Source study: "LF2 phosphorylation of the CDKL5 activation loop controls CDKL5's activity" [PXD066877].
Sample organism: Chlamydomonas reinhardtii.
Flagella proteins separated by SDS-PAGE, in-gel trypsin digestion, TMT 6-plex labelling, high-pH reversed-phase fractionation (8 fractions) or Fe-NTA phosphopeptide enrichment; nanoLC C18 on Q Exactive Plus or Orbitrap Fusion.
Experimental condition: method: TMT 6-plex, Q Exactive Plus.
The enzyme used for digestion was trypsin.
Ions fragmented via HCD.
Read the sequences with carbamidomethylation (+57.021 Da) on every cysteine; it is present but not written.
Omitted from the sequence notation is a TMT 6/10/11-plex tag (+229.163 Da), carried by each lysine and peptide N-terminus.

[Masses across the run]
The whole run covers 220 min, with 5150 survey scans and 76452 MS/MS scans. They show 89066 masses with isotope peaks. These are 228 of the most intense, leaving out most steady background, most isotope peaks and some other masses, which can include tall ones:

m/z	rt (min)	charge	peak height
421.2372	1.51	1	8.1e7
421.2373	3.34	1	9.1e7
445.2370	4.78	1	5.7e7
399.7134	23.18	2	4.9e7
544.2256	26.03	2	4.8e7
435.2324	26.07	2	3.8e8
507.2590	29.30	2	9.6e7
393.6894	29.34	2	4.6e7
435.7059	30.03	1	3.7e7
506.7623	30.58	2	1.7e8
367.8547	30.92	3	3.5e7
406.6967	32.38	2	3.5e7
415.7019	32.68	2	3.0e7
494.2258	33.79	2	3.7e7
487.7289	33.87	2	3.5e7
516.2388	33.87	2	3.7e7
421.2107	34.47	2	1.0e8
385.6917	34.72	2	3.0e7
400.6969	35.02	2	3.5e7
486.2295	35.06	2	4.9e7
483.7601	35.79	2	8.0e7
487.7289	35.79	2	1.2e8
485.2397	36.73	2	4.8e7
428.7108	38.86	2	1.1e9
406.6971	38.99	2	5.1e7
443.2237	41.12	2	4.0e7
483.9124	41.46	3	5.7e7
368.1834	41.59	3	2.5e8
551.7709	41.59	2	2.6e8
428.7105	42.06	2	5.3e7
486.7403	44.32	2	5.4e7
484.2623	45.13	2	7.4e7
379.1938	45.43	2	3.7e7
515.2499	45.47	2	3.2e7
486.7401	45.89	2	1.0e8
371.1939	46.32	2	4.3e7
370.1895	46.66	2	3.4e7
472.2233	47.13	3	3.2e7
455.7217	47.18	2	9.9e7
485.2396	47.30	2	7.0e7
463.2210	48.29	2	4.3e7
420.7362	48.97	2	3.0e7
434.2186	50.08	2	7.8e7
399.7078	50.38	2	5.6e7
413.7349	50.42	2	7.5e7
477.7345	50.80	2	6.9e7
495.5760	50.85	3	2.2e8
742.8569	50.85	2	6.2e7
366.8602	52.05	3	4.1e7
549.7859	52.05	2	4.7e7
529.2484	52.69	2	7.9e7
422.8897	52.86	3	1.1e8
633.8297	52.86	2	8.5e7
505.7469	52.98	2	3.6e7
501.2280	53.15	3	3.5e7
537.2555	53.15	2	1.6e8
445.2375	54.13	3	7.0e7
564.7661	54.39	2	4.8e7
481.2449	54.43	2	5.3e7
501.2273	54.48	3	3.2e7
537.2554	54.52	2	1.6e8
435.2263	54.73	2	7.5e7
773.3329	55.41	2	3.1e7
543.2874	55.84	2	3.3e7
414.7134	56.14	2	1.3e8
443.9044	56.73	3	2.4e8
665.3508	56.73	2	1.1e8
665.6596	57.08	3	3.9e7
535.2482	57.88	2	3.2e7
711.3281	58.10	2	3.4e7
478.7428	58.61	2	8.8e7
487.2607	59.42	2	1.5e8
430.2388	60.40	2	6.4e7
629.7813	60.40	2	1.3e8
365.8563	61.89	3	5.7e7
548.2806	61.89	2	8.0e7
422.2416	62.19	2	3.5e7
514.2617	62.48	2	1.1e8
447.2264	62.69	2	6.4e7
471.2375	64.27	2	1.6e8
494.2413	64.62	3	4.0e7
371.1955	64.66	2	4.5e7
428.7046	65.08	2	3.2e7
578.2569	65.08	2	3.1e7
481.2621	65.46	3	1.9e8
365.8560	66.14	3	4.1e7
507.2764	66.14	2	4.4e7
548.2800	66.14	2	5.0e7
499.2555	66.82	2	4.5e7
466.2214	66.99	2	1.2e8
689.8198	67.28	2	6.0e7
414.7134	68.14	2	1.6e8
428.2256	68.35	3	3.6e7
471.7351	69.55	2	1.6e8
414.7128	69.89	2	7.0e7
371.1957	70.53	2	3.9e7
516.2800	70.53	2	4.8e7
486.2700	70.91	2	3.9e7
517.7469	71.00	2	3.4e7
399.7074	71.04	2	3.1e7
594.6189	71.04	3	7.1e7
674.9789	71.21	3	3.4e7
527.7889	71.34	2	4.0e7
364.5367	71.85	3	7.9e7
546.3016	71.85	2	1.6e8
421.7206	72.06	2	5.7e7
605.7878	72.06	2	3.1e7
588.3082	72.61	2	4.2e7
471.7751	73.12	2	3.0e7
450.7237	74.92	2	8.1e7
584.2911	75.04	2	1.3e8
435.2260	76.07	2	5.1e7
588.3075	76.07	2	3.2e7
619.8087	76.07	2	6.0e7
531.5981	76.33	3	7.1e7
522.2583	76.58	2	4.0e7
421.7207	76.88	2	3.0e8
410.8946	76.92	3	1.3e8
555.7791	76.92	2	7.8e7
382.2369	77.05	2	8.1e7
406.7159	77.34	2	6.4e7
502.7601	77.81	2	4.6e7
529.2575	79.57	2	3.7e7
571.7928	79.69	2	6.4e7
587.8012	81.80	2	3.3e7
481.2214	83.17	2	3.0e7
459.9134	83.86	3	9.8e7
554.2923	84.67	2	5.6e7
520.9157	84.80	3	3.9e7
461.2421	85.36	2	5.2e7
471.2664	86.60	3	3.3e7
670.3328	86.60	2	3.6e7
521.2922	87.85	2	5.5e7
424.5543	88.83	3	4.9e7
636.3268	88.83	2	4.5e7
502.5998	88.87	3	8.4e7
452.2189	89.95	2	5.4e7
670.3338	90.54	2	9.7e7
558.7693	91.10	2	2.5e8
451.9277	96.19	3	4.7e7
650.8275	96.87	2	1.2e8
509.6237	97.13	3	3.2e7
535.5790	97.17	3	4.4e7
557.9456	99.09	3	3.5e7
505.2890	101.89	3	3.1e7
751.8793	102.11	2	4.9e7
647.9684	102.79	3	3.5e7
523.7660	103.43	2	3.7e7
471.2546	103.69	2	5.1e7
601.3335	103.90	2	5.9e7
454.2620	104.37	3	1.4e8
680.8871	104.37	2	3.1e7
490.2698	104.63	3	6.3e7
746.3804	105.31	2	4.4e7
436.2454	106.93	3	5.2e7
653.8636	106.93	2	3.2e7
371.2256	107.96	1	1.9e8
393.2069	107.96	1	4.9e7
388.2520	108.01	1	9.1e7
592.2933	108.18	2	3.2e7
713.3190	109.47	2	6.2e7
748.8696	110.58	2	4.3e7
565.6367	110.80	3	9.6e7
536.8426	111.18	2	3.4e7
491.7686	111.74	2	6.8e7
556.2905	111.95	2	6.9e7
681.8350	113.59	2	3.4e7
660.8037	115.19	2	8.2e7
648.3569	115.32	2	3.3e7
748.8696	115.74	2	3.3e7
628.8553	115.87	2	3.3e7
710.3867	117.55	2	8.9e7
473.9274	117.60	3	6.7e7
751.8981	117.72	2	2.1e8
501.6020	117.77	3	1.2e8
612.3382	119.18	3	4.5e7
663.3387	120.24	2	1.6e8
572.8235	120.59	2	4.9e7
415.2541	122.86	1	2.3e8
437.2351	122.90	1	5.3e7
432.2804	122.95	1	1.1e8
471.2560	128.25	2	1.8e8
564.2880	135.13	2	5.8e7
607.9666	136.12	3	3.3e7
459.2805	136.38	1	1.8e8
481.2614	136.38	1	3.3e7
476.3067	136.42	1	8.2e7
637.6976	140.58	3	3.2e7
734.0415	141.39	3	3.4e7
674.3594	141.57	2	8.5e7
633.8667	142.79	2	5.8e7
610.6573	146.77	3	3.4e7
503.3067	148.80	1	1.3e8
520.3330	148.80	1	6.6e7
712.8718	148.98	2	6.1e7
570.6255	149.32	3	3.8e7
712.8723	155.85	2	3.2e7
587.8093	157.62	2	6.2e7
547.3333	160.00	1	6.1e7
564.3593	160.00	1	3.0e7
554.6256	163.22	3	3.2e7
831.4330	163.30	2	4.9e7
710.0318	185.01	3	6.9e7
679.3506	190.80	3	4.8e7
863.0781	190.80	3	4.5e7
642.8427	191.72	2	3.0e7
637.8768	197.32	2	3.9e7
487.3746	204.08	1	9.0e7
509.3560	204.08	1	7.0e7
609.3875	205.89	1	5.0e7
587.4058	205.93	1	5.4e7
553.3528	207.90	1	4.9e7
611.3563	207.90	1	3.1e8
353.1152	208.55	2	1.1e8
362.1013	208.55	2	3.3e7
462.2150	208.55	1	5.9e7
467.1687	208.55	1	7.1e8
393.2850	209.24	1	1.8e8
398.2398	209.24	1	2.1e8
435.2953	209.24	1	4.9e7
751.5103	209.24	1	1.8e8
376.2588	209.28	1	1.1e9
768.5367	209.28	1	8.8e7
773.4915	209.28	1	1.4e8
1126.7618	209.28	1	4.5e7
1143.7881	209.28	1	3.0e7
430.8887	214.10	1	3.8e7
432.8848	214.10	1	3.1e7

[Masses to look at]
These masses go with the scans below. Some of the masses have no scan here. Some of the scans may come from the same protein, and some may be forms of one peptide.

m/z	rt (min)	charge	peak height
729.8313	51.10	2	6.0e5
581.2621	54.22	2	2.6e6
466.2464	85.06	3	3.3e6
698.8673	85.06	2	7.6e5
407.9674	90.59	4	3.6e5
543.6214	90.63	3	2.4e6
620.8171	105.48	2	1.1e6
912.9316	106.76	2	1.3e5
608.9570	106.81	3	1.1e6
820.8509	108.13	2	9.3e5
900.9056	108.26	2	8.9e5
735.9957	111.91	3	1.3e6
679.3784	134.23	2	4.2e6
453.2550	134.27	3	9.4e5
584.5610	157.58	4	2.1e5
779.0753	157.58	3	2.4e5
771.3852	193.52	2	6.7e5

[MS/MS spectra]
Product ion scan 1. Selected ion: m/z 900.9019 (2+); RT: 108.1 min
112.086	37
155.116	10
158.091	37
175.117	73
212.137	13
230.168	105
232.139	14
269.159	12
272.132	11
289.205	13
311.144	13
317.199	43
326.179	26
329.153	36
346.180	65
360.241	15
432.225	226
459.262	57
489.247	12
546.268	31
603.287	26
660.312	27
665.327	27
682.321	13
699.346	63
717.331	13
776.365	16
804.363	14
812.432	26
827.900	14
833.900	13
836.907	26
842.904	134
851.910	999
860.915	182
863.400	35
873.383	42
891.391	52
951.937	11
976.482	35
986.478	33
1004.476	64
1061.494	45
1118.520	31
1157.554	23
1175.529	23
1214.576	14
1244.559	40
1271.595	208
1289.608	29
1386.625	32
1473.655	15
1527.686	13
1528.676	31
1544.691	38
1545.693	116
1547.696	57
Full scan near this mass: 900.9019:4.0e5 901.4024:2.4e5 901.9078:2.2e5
Likeliest peptide: SDGGGGGSSIGGGS(ph)IGGGR
Assignment confidence: 90%
Source protein: Uncharacterized protein (CHLRE_05g236700v5, A0A2K3DSU5)
Ions assigned: 112.086 is R-NH3 immonium, 158.091 is y1-NH3, 175.117 is y1, 230.168 is cleaved tag, 232.139 is y2, 272.132 is y3-NH3, 289.205 is a1, 317.199 is b1, 329.153 is y4-NH3, 346.180 is y4, 432.225 is b2, 459.262 is y5, 489.247 is b3, 546.268 is b4, 603.287 is b5, 660.312 is b6, 699.346 is y9-H3PO4, 717.331 is b7, 776.365 is a8, 804.363 is b8, 812.432 is y10-H3PO4, 851.910 is p-H3PO4^2+, 863.400 is a9, 873.383 is b9-H2O, 891.391 is b9, 976.482 is a10, 1004.476 is b10, 1061.494 is b11, 1118.520 is b12, 1157.554 is y15-H3PO4, 1175.529 is b13, 1214.576 is y16-H3PO4, 1244.559 is b14-H3PO4, 1271.595 is y17-H3PO4, 1386.625 is y18-H3PO4

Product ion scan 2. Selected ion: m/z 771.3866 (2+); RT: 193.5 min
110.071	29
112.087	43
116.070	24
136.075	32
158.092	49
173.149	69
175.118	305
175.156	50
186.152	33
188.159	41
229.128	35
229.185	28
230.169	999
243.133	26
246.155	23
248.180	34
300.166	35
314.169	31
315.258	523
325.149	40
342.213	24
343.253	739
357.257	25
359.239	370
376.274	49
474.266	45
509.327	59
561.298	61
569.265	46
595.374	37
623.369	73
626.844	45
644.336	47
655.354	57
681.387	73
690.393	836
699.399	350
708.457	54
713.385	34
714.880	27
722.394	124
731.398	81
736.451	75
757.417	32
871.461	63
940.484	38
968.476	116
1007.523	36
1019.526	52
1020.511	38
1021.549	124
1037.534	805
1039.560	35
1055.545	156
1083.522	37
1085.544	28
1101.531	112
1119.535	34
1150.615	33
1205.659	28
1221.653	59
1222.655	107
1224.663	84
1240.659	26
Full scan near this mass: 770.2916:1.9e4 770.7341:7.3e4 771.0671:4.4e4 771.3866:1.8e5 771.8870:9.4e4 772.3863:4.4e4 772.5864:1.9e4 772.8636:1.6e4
Likeliest peptide: LPS(ph)NLM(ox)SDLAR
Assignment confidence: 99%
Source protein: Uncharacterized protein (CHLRE_05g236700v5, A0A2K3DSU5)
Ions assigned: 112.087 is R-NH3 immonium, 158.092 is y1-NH3, 175.118 is y1, 229.128 is y2-NH3, 230.169 is cleaved tag, 246.155 is y2, 315.258 is a1, 342.213 is y3-NH3, 343.253 is b1, 359.239 is y3, 474.266 is y4, 509.327 is b3-H3PO4, 561.298 is y5, 623.369 is b4-H3PO4, 644.336 is y6-CH4SO, 722.394 is p-H3PO4^2+, 736.451 is b5-H3PO4, 757.417 is y7-CH4SO, 871.461 is y8-CH4SO, 1085.544 is b8-H3PO4, 1101.531 is y10-H3PO4

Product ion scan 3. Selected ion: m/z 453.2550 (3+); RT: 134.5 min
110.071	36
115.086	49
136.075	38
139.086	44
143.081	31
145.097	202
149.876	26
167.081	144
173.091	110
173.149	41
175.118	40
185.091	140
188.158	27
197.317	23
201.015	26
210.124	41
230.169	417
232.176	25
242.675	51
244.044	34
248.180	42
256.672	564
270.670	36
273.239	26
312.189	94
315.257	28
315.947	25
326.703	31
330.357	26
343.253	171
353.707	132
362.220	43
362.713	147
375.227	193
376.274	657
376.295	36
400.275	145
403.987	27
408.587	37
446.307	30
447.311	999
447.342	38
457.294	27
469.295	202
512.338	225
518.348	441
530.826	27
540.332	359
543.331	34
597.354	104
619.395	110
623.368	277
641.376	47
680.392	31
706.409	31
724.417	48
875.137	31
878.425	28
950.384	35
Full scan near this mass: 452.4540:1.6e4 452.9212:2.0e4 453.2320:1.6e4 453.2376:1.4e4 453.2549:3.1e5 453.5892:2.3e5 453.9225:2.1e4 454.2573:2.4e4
Likeliest peptide: LGS(ph)ATTAAK
Assignment confidence: 99%
Source protein: Uncharacterized protein (CHLRE_05g236700v5, A0A2K3DSU5)
Ions assigned: 115.086 is int(AA-CO), 143.081 is int(AA), 145.097 is int(AT-CO), 173.091 is int(AT), 230.169 is cleaved tag, 315.257 is a1, 343.253 is b1, 376.274 is y1, 400.275 is b2, 447.311 is y2, 469.295 is b3-H3PO4, 518.348 is y3, 540.332 is b4-H3PO4, 619.395 is y4, 641.376 is b5-H3PO4

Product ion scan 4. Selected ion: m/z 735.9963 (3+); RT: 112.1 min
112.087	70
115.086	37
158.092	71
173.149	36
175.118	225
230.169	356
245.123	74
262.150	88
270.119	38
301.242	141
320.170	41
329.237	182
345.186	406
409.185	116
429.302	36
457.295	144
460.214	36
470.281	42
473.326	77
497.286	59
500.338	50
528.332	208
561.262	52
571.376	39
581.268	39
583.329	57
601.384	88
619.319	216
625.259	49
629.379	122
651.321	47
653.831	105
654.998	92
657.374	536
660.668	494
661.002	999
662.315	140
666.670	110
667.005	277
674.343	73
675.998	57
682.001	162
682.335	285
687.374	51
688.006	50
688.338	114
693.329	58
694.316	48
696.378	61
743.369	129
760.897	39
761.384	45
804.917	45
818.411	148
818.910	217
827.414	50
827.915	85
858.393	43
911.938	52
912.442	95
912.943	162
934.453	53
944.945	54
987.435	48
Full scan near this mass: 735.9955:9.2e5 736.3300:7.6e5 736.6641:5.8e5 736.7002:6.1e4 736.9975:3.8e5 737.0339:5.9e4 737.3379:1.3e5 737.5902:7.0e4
Likeliest peptide: VQAEPM(ox)REDS(ph)ITDM(ox)SR
Assignment confidence: 95%
Source protein: Calcium-dependent protein kinase (CHLRE_19g750597v5, A0A2K3CND8)
Ions assigned: 112.087 is R-NH3 immonium, 158.092 is y1-NH3, 175.118 is y1, 230.169 is cleaved tag, 245.123 is y2-NH3, 262.150 is y2, 301.242 is a1, 329.237 is b1, 345.186 is y3-CH4SO, 409.185 is y3, 429.302 is a2, 457.295 is b2, 460.214 is y4-CH4SO, 500.338 is a3, 528.332 is b3, 561.262 is y5-CH4SO, 625.259 is y5, 629.379 is a4, 651.321 is b9^2+, 657.374 is b4, 674.343 is y6-CH4SO

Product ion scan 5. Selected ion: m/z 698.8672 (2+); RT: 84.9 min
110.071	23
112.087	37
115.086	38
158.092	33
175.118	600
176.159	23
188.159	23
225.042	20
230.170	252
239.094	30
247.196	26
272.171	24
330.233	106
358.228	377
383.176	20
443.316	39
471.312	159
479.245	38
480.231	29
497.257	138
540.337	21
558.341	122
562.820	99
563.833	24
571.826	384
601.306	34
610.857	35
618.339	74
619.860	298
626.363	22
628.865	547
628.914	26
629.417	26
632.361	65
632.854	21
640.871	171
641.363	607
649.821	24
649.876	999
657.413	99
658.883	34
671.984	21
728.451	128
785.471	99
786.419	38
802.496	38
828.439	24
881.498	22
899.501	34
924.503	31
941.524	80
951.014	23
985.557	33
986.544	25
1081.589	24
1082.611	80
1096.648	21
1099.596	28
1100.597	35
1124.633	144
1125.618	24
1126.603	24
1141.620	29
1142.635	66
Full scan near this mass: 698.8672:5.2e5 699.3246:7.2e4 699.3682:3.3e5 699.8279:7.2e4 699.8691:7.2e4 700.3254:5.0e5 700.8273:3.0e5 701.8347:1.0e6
Likeliest peptide: QISVAGS(ph)GGRR
Assignment confidence: 99%
Source protein: Uncharacterized protein (CHLRE_05g236700v5, A0A2K3DSU5)
Ions assigned: 112.087 is R-NH3 immonium, 158.092 is y1-NH3, 175.118 is y1, 230.170 is cleaved tag, 330.233 is a1, 358.228 is b1, 443.316 is a2, 471.312 is b2, 540.337 is b3-H2O, 558.341 is b3, 562.820 is b10-H3PO4^2+, 629.417 is a4, 649.876 is p-H3PO4^2+, 657.413 is b4, 728.451 is b5, 785.471 is b6, 828.439 is y9-H3PO4, 941.524 is y10-H3PO4, 1124.633 is b10-H3PO4

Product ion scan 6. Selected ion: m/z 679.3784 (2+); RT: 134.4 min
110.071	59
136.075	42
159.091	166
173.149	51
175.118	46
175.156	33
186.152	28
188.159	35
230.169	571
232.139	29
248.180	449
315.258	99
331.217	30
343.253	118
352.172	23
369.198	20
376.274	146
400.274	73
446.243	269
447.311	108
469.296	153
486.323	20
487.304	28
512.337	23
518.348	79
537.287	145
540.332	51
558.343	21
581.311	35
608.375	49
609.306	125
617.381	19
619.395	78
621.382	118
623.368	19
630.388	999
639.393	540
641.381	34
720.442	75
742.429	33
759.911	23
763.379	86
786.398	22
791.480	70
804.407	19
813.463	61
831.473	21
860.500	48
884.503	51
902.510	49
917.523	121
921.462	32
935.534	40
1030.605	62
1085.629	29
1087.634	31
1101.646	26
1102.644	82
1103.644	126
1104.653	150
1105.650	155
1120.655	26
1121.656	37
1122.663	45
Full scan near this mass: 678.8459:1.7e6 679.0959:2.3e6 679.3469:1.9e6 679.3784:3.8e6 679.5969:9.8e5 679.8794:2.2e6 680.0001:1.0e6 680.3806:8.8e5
Same neutral mass as scan 3, at another charge and at about the same time. The peaks in common include scan 3's b1, b2, y1, y2, y3 and y4.
Likeliest peptide: LGS(ph)ATTAAK
Assignment confidence: 98%
Source protein: Uncharacterized protein (CHLRE_05g236700v5, A0A2K3DSU5)
Ions assigned: 230.169 is cleaved tag, 315.258 is a1, 343.253 is b1, 376.274 is y1, 400.274 is b2, 447.311 is y2, 469.296 is b3-H3PO4, 518.348 is y3, 540.332 is b4-H3PO4, 619.395 is y4, 630.388 is p-H3PO4^2+, 641.381 is b5-H3PO4, 720.442 is y5, 742.429 is b6-H3PO4, 791.480 is y6, 813.463 is b7-H3PO4, 860.500 is y7-H3PO4, 884.503 is b8-H3PO4, 917.523 is y8-H3PO4

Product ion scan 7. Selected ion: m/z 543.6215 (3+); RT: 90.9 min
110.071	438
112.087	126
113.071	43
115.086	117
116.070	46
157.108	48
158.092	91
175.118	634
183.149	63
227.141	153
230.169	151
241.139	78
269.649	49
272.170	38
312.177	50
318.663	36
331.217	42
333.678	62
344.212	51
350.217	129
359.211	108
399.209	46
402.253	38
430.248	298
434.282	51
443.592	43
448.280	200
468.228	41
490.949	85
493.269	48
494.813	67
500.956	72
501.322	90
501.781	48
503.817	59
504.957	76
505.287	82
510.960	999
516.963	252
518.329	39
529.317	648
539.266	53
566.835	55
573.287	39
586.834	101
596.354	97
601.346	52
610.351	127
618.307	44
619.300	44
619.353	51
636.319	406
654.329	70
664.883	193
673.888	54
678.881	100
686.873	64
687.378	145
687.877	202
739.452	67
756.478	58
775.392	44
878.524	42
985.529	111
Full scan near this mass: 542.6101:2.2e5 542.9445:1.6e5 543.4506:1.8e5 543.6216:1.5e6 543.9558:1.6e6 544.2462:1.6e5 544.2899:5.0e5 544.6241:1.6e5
Likeliest peptide: EAVPLRPAS(ph)SHR
Assignment confidence: 95%
Source protein: Uncharacterized protein (CHLRE_05g236700v5, A0A2K3DSU5)
Ions assigned: 110.071 is H immonium, 112.087 is R-NH3 immonium, 157.108 is y1-H2O, 158.092 is y1-NH3, 175.118 is y1, 230.169 is cleaved tag, 312.177 is y2, 318.663 is y6-H3PO4^2+, 331.217 is a1, 359.211 is b1, 399.209 is y3, 402.253 is a2, 430.248 is b2, 448.280 is b6^2+, 468.228 is y4-H3PO4, 501.322 is a3, 501.781 is y9-H3PO4^2+, 510.960 is p-H3PO4^3+, 529.317 is b3, 539.266 is y5-H3PO4, 566.835 is b9-H3PO4^2+, 586.834 is y11-H3PO4^2+, 610.351 is b10-H3PO4^2+, 636.319 is y6-H3PO4, 678.881 is b11-H3PO4^2+, 739.452 is b5, 878.524 is b6-NH3

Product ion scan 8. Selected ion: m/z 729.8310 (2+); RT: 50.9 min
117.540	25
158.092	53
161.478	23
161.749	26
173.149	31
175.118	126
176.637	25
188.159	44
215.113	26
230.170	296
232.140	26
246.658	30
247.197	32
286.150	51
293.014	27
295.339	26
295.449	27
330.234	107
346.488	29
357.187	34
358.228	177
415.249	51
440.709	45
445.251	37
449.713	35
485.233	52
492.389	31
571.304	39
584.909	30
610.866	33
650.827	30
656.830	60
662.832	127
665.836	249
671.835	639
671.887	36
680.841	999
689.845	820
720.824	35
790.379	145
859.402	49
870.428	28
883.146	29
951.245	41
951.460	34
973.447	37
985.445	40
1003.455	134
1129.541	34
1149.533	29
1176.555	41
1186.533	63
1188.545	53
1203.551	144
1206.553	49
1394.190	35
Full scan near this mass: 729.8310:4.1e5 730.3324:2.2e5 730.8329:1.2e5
Likeliest peptide: QGSS(ph)GSGGSAAAGR
Assignment confidence: 75%
Competing matches: QGS(ph)SGSGGSAAAGR (confidence 10%)
Source protein: Uncharacterized protein (CHLRE_05g236700v5, A0A2K3DSU5)
Ions assigned, taking the likeliest candidate: 158.092 is y1-NH3, 175.118 is y1, 215.113 is y2-NH3, 230.170 is cleaved tag, 232.140 is y2, 286.150 is y3-NH3, 330.234 is a1, 357.187 is y4-NH3, 358.228 is b1, 415.249 is b2, 445.251 is y5, 571.304 is b4-H3PO4, 680.841 is p-H3PO4^2+, 720.824 is p-H2O^2+, 790.379 is y10, 859.402 is y11-H3PO4, 1003.455 is y13-H3PO4, 1129.541 is b12-H3PO4

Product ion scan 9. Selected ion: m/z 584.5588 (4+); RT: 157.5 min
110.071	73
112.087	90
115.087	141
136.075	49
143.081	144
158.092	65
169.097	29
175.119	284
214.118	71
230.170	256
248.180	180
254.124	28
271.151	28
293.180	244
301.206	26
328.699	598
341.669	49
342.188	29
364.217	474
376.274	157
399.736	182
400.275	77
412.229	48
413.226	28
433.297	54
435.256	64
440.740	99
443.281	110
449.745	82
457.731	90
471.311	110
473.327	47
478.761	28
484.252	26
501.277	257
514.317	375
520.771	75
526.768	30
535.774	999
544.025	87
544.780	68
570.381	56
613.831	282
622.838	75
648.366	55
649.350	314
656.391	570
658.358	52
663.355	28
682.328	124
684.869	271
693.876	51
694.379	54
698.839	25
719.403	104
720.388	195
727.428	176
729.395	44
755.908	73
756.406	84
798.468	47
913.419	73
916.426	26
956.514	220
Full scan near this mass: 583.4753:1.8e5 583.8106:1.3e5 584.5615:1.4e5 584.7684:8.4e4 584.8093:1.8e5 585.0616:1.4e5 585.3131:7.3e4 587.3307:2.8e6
Likeliest peptide: AAAAAAAAAAAGGRPGT(ph)AGTTTIR
Assignment confidence: 98%
Source protein: Uncharacterized protein (CHLRE_05g236700v5, A0A2K3DSU5)
Ions assigned: 112.087 is R-NH3 immonium, 158.092 is y1-NH3, 175.119 is y1, 214.118 is int(AAA), 230.170 is cleaved tag, 271.151 is int(GGR), 301.206 is b1, 342.188 is int(AGGR), 443.281 is b3, 478.761 is y10-H3PO4^2+, 514.317 is b4, 613.831 is y13-H3PO4^2+, 648.366 is y6, 649.350 is y14-H3PO4^2+, 656.391 is b6, 684.869 is y15-H3PO4^2+, 719.403 is y7, 720.388 is y16-H3PO4^2+, 727.428 is b7, 755.908 is y17-H3PO4^2+, 756.406 is y17-H3PO4^2+ 13C, 798.468 is b8, 956.514 is y10-H3PO4

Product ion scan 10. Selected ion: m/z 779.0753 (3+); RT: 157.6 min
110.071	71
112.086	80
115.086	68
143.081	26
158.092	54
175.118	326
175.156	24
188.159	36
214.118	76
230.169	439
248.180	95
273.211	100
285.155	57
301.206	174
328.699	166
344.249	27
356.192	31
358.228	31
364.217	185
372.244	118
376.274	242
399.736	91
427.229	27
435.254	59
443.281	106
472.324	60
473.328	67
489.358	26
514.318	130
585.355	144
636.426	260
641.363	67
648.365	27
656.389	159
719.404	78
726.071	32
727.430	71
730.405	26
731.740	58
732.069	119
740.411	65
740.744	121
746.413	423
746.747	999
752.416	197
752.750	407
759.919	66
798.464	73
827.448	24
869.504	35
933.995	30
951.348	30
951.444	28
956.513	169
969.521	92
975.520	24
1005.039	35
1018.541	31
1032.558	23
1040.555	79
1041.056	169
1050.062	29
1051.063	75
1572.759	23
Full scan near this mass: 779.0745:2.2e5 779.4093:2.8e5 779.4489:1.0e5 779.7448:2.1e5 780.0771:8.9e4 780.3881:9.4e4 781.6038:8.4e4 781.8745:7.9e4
Same neutral mass as scan 9, at another charge and at about the same time. Recurring here: scan 9's b3, b4, b6, b7, b8, y1, y6 and y7.
Likeliest peptide: AAAAAAAAAAAGGRPGT(ph)AGTTTIR
Assignment confidence: 99%
Source protein: Uncharacterized protein (CHLRE_05g236700v5, A0A2K3DSU5)
Ions assigned: 112.086 is R-NH3 immonium, 158.092 is y1-NH3, 175.118 is y1, 214.118 is int(AAA), 230.169 is cleaved tag, 273.211 is a1, 285.155 is int(AAAA), 301.206 is b1, 344.249 is a2, 372.244 is b2, 443.281 is b3, 514.318 is b4, 585.355 is b5, 641.363 is b14^2+, 648.365 is y6, 656.389 is b6, 719.404 is y7, 727.430 is b7, 746.413 is p-H3PO4^3+, 746.747 is p-H3PO4^3+ 13C, 759.919 is b17-H3PO4^2+, 798.464 is b8, 869.504 is b9, 956.513 is y10-H3PO4, 975.520 is b22-H3PO4^2+

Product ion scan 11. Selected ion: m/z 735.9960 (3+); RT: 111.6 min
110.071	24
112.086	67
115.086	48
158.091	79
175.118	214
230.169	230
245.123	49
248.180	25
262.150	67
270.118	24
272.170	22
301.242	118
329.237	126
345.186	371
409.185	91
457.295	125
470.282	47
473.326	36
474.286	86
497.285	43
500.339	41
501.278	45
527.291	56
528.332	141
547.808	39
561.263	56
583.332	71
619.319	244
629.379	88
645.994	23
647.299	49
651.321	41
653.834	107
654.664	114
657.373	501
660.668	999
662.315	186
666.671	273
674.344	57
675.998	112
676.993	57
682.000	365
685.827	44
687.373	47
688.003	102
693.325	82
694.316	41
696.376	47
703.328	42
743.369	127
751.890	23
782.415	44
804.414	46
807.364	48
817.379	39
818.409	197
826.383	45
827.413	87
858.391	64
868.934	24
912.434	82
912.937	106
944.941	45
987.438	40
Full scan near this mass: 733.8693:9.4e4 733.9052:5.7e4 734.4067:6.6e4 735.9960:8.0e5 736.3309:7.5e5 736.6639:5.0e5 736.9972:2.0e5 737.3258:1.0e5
Same precursor as scan 4. Shared peaks include scan 4's b1, b2, b3, b4, b9^2+, y1, y2 and y3.
Likeliest peptide: VQAEPM(ox)REDS(ph)ITDM(ox)SR
Assignment confidence: 90%
Competing matches: VQAEPM(ox)REDSIT(ph)DM(ox)SR (confidence 5%)
Source protein: Calcium-dependent protein kinase (CHLRE_19g750597v5, A0A2K3CND8)
Ions assigned, taking the likeliest candidate: 112.086 is R-NH3 immonium, 158.091 is y1-NH3, 175.118 is y1, 230.169 is cleaved tag, 245.123 is y2-NH3, 262.150 is y2, 301.242 is a1, 329.237 is b1, 345.186 is y3-CH4SO, 409.185 is y3, 457.295 is b2, 500.339 is a3, 528.332 is b3, 561.263 is y5-CH4SO, 629.379 is a4, 651.321 is b9^2+, 657.373 is b4, 674.344 is y6-CH4SO, 685.827 is b10-H3PO4^2+, 703.328 is p-H3PO4^3+, 807.364 is y7-H3PO4

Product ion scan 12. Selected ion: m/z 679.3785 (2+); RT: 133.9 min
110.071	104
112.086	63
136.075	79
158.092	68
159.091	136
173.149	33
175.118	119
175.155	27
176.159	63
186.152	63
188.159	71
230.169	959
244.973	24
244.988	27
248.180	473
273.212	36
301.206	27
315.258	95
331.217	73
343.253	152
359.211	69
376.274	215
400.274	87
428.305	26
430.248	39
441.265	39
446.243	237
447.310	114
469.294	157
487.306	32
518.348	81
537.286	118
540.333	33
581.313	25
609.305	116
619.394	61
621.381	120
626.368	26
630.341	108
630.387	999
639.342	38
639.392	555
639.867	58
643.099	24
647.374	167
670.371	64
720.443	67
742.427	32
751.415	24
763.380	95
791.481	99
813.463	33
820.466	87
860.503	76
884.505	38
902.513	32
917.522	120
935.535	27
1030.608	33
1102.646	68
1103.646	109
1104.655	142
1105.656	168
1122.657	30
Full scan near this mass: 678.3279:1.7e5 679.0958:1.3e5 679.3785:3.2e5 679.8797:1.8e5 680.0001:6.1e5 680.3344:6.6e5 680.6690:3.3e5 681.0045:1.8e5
Same precursor as scan 6. Recurring here: scan 6's b1, b2, y1, y2, y3, y4, y5 and y6.
Likeliest peptide: LGS(ph)ATTAAK
Assignment confidence: 99%
Source protein: Uncharacterized protein (CHLRE_05g236700v5, A0A2K3DSU5)
Ions assigned: 230.169 is cleaved tag, 315.258 is a1, 343.253 is b1, 376.274 is y1, 400.274 is b2, 447.310 is y2, 469.294 is b3-H3PO4, 518.348 is y3, 540.333 is b4-H3PO4, 619.394 is y4, 630.387 is p-H3PO4^2+, 670.371 is p-H2O^2+, 720.443 is y5, 742.427 is b6-H3PO4, 791.481 is y6, 813.463 is b7-H3PO4, 860.503 is y7-H3PO4, 884.505 is b8-H3PO4, 917.522 is y8-H3PO4

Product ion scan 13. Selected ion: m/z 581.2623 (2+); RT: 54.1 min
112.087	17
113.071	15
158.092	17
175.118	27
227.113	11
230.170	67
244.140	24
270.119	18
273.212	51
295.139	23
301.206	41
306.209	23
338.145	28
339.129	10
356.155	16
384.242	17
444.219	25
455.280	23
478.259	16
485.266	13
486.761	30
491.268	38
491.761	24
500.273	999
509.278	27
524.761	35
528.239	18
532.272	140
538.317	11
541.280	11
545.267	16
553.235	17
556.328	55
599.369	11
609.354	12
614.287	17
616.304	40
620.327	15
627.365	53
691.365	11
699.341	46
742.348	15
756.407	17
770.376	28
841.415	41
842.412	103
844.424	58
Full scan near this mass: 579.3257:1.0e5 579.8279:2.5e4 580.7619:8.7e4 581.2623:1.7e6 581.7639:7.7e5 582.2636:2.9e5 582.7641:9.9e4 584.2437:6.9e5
Likeliest peptide: AM(ox)ATAES(ph)R
Assignment confidence: 98%
Source protein: Calcium-dependent protein kinase (CHLRE_19g750597v5, A0A2K3CND8)
Ions assigned: 112.087 is R-NH3 immonium, 158.092 is y1-NH3, 175.118 is y1, 230.170 is cleaved tag, 244.140 is y2-H3PO4, 273.212 is a1, 301.206 is b1, 384.242 is b2-CH4SO, 444.219 is y4-H3PO4, 455.280 is b3-CH4SO, 532.272 is p-H3PO4^2+, 545.267 is y5-H3PO4, 556.328 is b4-CH4SO, 616.304 is y6-H3PO4, 620.327 is b4, 627.365 is b5-CH4SO, 691.365 is b5, 756.407 is b6-CH4SO

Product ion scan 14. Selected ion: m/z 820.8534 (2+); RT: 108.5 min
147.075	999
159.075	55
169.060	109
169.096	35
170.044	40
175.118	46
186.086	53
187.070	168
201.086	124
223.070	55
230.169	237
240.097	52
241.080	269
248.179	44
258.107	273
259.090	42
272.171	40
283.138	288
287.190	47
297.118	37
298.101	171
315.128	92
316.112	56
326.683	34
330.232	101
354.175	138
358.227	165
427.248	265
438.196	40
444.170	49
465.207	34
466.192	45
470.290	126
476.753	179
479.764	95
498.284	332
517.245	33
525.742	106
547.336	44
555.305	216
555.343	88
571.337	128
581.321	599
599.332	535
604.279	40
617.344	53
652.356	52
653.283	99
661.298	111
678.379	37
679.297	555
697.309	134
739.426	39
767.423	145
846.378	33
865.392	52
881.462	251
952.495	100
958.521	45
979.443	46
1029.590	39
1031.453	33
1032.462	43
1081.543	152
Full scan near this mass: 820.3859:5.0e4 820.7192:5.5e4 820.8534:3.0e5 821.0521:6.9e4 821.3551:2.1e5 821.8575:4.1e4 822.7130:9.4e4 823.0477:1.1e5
Likeliest peptide: GAS(ph)ATPANAEEGEQ
Assignment confidence: 99%
Source protein: Calcium-dependent protein kinase (CHLRE_19g750597v5, A0A2K3CND8)
Ions assigned: 147.075 is y1, 159.075 is int(EG-CO), 169.060 is int(EG-H2O), 169.096 is int(PA), 186.086 is int(AN), 187.070 is int(EG), 201.086 is int(AE), 230.169 is cleaved tag, 258.107 is y2-H2O, 259.090 is y2-NH3, 283.138 is int(PAN), 287.190 is b1, 315.128 is y3-H2O, 316.112 is y3-NH3, 330.232 is a2, 354.175 is int(PANA), 358.227 is b2, 427.248 is b3-H3PO4, 444.170 is y4-H2O, 498.284 is b4-H3PO4, 599.332 is b5-H3PO4, 679.297 is b5-H2O, 697.309 is b5, 767.423 is b7-H3PO4, 865.392 is b7, 881.462 is b8-H3PO4, 952.495 is b9-H3PO4, 979.443 is b8, 1032.462 is b9-H2O, 1081.543 is b10-H3PO4

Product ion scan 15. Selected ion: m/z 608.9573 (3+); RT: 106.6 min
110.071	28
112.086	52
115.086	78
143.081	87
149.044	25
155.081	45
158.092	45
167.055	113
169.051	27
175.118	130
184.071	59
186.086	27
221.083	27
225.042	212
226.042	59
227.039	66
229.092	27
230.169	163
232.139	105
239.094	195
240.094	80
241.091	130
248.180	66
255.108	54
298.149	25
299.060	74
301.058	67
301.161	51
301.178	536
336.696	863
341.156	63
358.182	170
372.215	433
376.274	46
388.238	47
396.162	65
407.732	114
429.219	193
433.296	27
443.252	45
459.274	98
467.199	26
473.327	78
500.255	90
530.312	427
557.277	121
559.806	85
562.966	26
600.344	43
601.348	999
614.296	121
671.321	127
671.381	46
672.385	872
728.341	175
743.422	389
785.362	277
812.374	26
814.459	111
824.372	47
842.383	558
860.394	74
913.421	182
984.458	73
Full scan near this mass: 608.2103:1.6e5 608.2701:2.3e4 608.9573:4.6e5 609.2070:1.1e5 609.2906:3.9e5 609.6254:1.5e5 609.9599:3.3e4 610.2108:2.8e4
Likeliest peptide: SAAAAAAAAGGGGGGAAGS(ph)GR
Assignment confidence: 99%
Source protein: Uncharacterized protein (CHLRE_05g236700v5, A0A2K3DSU5)
Ions assigned: 112.086 is R-NH3 immonium, 115.086 is int(AA-CO), 143.081 is int(AA), 158.092 is y1-NH3, 175.118 is y1, 186.086 is int(AGG), 229.092 is int(GGGG), 230.169 is cleaved tag, 232.139 is y2, 301.161 is y3-H3PO4, 358.182 is y4-H3PO4, 388.238 is b2, 429.219 is y5-H3PO4, 459.274 is b3, 500.255 is y6-H3PO4, 530.312 is b4, 557.277 is y7-H3PO4, 601.348 is b5, 614.296 is y8-H3PO4, 671.321 is y9-H3PO4, 672.385 is b6, 728.341 is y10-H3PO4, 743.422 is b7, 785.362 is y11-H3PO4, 814.459 is b8, 842.383 is y12-H3PO4, 913.421 is y13-H3PO4, 984.458 is y14-H3PO4

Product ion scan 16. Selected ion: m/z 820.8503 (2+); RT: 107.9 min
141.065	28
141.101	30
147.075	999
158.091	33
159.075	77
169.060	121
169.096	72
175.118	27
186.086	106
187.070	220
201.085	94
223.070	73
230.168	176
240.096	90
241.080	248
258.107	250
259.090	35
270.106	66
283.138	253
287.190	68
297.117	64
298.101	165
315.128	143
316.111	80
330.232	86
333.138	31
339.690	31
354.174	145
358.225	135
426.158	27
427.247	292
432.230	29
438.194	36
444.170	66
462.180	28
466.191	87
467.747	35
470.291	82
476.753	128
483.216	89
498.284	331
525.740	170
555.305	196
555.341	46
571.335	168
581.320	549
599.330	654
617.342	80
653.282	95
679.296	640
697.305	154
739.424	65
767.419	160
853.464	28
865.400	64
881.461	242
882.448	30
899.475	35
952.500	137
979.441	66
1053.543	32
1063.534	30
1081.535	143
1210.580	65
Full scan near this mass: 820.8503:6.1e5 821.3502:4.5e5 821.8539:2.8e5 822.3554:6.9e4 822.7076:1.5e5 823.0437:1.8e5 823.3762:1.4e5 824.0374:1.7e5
The same precursor as scan 14. Recurring here: that scan's b1, b2, b5, b7, b8 and y1.
Likeliest peptide: GAS(ph)ATPANAEEGEQ
Assignment confidence: 99%
Source protein: Calcium-dependent protein kinase (CHLRE_19g750597v5, A0A2K3CND8)
Ions assigned: 141.101 is int(PA-CO), 147.075 is y1, 158.091 is int(AN-CO), 159.075 is int(EG-CO), 169.060 is int(EG-H2O), 169.096 is int(PA), 186.086 is int(AN), 187.070 is int(EG), 201.085 is int(AE), 230.168 is cleaved tag, 258.107 is y2-H2O, 259.090 is y2-NH3, 283.138 is int(PAN), 287.190 is b1, 315.128 is y3-H2O, 316.111 is y3-NH3, 330.232 is a2, 333.138 is y3, 354.174 is int(PANA), 358.225 is b2, 427.247 is b3-H3PO4, 444.170 is y4-H2O, 462.180 is y4, 483.216 is int(PANAE), 498.284 is b4-H3PO4, 599.330 is b5-H3PO4, 679.296 is b5-H2O, 697.305 is b5, 767.419 is b7-H3PO4, 865.400 is b7, 881.461 is b8-H3PO4, 952.500 is b9-H3PO4, 979.441 is b8, 1081.535 is b10-H3PO4, 1210.580 is b11-H3PO4

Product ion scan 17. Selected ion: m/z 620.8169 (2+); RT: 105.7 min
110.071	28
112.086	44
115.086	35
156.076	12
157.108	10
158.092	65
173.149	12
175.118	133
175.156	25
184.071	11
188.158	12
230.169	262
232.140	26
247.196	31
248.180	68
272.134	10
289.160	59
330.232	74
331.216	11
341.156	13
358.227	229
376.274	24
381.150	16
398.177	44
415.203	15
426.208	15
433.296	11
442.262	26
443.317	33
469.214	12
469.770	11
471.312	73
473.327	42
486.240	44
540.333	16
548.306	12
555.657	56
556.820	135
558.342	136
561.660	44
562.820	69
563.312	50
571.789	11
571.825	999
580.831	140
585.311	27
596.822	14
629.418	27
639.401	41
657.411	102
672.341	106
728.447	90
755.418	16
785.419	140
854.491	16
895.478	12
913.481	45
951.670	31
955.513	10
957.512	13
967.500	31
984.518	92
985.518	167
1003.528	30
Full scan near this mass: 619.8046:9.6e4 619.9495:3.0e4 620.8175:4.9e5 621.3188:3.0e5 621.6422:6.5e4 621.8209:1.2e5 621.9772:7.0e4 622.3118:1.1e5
Compared with scan 5, the neutral mass is about 156.10 Da lighter. The peaks in common include scan 5's b1, b2, b3, b4, b5 and y1.
Likeliest peptide: QISVAGS(ph)GGR
Assignment confidence: 99%
Source protein: Uncharacterized protein (CHLRE_05g236700v5, A0A2K3DSU5)
Ions assigned: 112.086 is R-NH3 immonium, 157.108 is y1-H2O, 158.092 is y1-NH3, 175.118 is y1, 230.169 is cleaved tag, 232.140 is y2, 272.134 is y3-NH3, 289.160 is y3, 330.232 is a1, 358.227 is b1, 415.203 is y5-H3PO4, 443.317 is a2, 471.312 is b2, 486.240 is y6-H3PO4, 540.333 is b3-H2O, 558.342 is b3, 571.825 is p-H3PO4^2+, 585.311 is y7-H3PO4, 629.418 is a4, 639.401 is b4-H2O, 657.411 is b4, 672.341 is y8-H3PO4, 728.447 is b5, 785.419 is y9-H3PO4, 854.491 is b7-H3PO4

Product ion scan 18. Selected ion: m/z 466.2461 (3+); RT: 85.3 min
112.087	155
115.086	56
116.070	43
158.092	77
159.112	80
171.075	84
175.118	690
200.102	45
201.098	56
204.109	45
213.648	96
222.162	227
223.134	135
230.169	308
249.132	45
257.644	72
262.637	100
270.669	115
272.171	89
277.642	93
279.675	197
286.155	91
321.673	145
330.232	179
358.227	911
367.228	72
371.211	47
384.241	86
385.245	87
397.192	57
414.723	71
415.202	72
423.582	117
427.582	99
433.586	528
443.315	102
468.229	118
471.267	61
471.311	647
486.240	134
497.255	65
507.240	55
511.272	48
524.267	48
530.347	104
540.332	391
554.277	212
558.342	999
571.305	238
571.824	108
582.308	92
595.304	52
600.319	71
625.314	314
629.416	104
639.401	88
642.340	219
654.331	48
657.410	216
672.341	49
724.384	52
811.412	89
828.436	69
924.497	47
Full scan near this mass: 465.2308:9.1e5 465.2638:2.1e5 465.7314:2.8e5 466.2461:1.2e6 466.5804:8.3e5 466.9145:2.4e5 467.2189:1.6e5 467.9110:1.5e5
Same neutral mass as scan 5, in a different charge state and at about the same time. Shared peaks include that scan's b1, b2, b3, b4 and y1.
Likeliest peptide: QISVAGS(ph)GGRR
Assignment confidence: 99%
Source protein: Uncharacterized protein (CHLRE_05g236700v5, A0A2K3DSU5)
Ions assigned: 112.087 is R-NH3 immonium, 158.092 is y1-NH3, 175.118 is y1, 223.134 is y4^2+, 230.169 is cleaved tag, 257.644 is y5-H3PO4^2+, 286.155 is y6-H3PO4^2+, 321.673 is y7-H3PO4^2+, 330.232 is a1, 358.227 is b1, 371.211 is y3-NH3, 414.723 is y9-H3PO4^2+, 433.586 is p-H3PO4^3+, 443.315 is a2, 471.267 is y10-H3PO4^2+, 471.311 is b2, 530.347 is a3, 540.332 is b3-H2O, 558.342 is b3, 571.305 is y6-H3PO4, 629.416 is a4, 639.401 is b4-H2O, 642.340 is y7-H3PO4, 657.410 is b4, 828.436 is y9-H3PO4

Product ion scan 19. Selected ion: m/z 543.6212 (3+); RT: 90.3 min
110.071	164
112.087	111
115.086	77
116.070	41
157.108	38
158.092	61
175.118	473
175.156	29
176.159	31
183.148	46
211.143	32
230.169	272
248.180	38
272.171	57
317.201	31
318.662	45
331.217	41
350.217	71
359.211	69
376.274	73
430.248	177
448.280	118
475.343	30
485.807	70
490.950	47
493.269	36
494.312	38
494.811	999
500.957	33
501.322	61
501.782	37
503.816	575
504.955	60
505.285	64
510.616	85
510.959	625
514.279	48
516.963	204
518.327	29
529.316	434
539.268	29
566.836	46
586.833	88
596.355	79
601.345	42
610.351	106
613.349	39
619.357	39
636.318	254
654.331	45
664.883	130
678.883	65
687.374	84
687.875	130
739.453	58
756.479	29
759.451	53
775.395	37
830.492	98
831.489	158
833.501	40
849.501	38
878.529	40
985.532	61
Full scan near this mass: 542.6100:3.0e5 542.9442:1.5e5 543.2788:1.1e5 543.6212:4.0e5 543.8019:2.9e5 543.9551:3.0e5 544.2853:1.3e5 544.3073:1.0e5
The same precursor as scan 7. Shared peaks include that scan's b1, b2, b3, b5, b6^2+ and y1.
Likeliest peptide: EAVPLRPAS(ph)SHR
Assignment confidence: 90%
Competing matches: EAVPLRPASS(ph)HR (confidence 10%)
Source protein: Uncharacterized protein (CHLRE_05g236700v5, A0A2K3DSU5)
Ions assigned, taking the likeliest candidate: 110.071 is H immonium, 112.087 is R-NH3 immonium, 157.108 is y1-H2O, 158.092 is y1-NH3, 175.118 is y1, 183.148 is int(PL-CO), 211.143 is int(PL), 230.169 is cleaved tag, 318.662 is y6-H3PO4^2+, 331.217 is a1, 359.211 is b1, 430.248 is b2, 448.280 is b6^2+, 501.322 is a3, 501.782 is y9-H3PO4^2+, 510.959 is p-H3PO4^3+, 529.316 is b3, 539.268 is y5-H3PO4, 566.836 is b9-H3PO4^2+, 586.833 is y11-H3PO4^2+, 610.351 is b10-H3PO4^2+, 636.318 is y6-H3PO4, 678.883 is b11-H3PO4^2+, 739.453 is b5, 878.529 is b6-NH3

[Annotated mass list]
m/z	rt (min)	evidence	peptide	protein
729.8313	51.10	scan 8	QGSS(ph)GSGGSAAAGR (site uncertain)	Uncharacterized protein (A0A2K3DSU5)
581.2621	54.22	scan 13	AM(ox)ATAES(ph)R	Calcium-dependent protein kinase (A0A2K3CND8)
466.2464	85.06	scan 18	QISVAGS(ph)GGRR	Uncharacterized protein (A0A2K3DSU5)
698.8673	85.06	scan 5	QISVAGS(ph)GGRR	Uncharacterized protein (A0A2K3DSU5)
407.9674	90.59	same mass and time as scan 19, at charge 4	EAVPLRPAS(ph)SHR (site uncertain)	Uncharacterized protein (A0A2K3DSU5)
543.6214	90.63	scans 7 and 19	EAVPLRPAS(ph)SHR	Uncharacterized protein (A0A2K3DSU5)
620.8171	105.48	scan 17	QISVAGS(ph)GGR	Uncharacterized protein (A0A2K3DSU5)
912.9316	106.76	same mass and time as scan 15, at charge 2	SAAAAAAAAGGGGGGAAGS(ph)GR	Uncharacterized protein (A0A2K3DSU5)
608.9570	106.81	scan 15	SAAAAAAAAGGGGGGAAGS(ph)GR	Uncharacterized protein (A0A2K3DSU5)
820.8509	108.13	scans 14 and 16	GAS(ph)ATPANAEEGEQ	Calcium-dependent protein kinase (A0A2K3CND8)
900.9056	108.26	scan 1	SDGGGGGSSIGGGS(ph)IGGGR	Uncharacterized protein (A0A2K3DSU5)
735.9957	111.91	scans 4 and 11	VQAEPM(ox)REDS(ph)ITDM(ox)SR	Calcium-dependent protein kinase (A0A2K3CND8)
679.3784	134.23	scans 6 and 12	LGS(ph)ATTAAK	Uncharacterized protein (A0A2K3DSU5)
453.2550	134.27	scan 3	LGS(ph)ATTAAK	Uncharacterized protein (A0A2K3DSU5)
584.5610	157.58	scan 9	AAAAAAAAAAAGGRPGT(ph)AGTTTIR	Uncharacterized protein (A0A2K3DSU5)
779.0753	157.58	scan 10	AAAAAAAAAAAGGRPGT(ph)AGTTTIR	Uncharacterized protein (A0A2K3DSU5)
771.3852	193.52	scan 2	LPS(ph)NLM(ox)SDLAR	Uncharacterized protein (A0A2K3DSU5)

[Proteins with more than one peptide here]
- Scans 1, 2, 3, 5, 6, 7, 8, 9, 10, 12, 15, 17, 18 and 19: 9 peptides of Uncharacterized protein (CHLRE_05g236700v5, A0A2K3DSU5). These scans cover residues 172-190, 479-508, 657-667, 749-762, 970-981, 1464-1487 and 1546-1556 of its 1644 residues.
- Scans 4, 11, 13, 14 and 16: 3 peptides of Calcium-dependent protein kinase (CHLRE_19g750597v5, A0A2K3CND8). These scans cover residues 497-512, 517-524 and 528-541 of its 541 residues.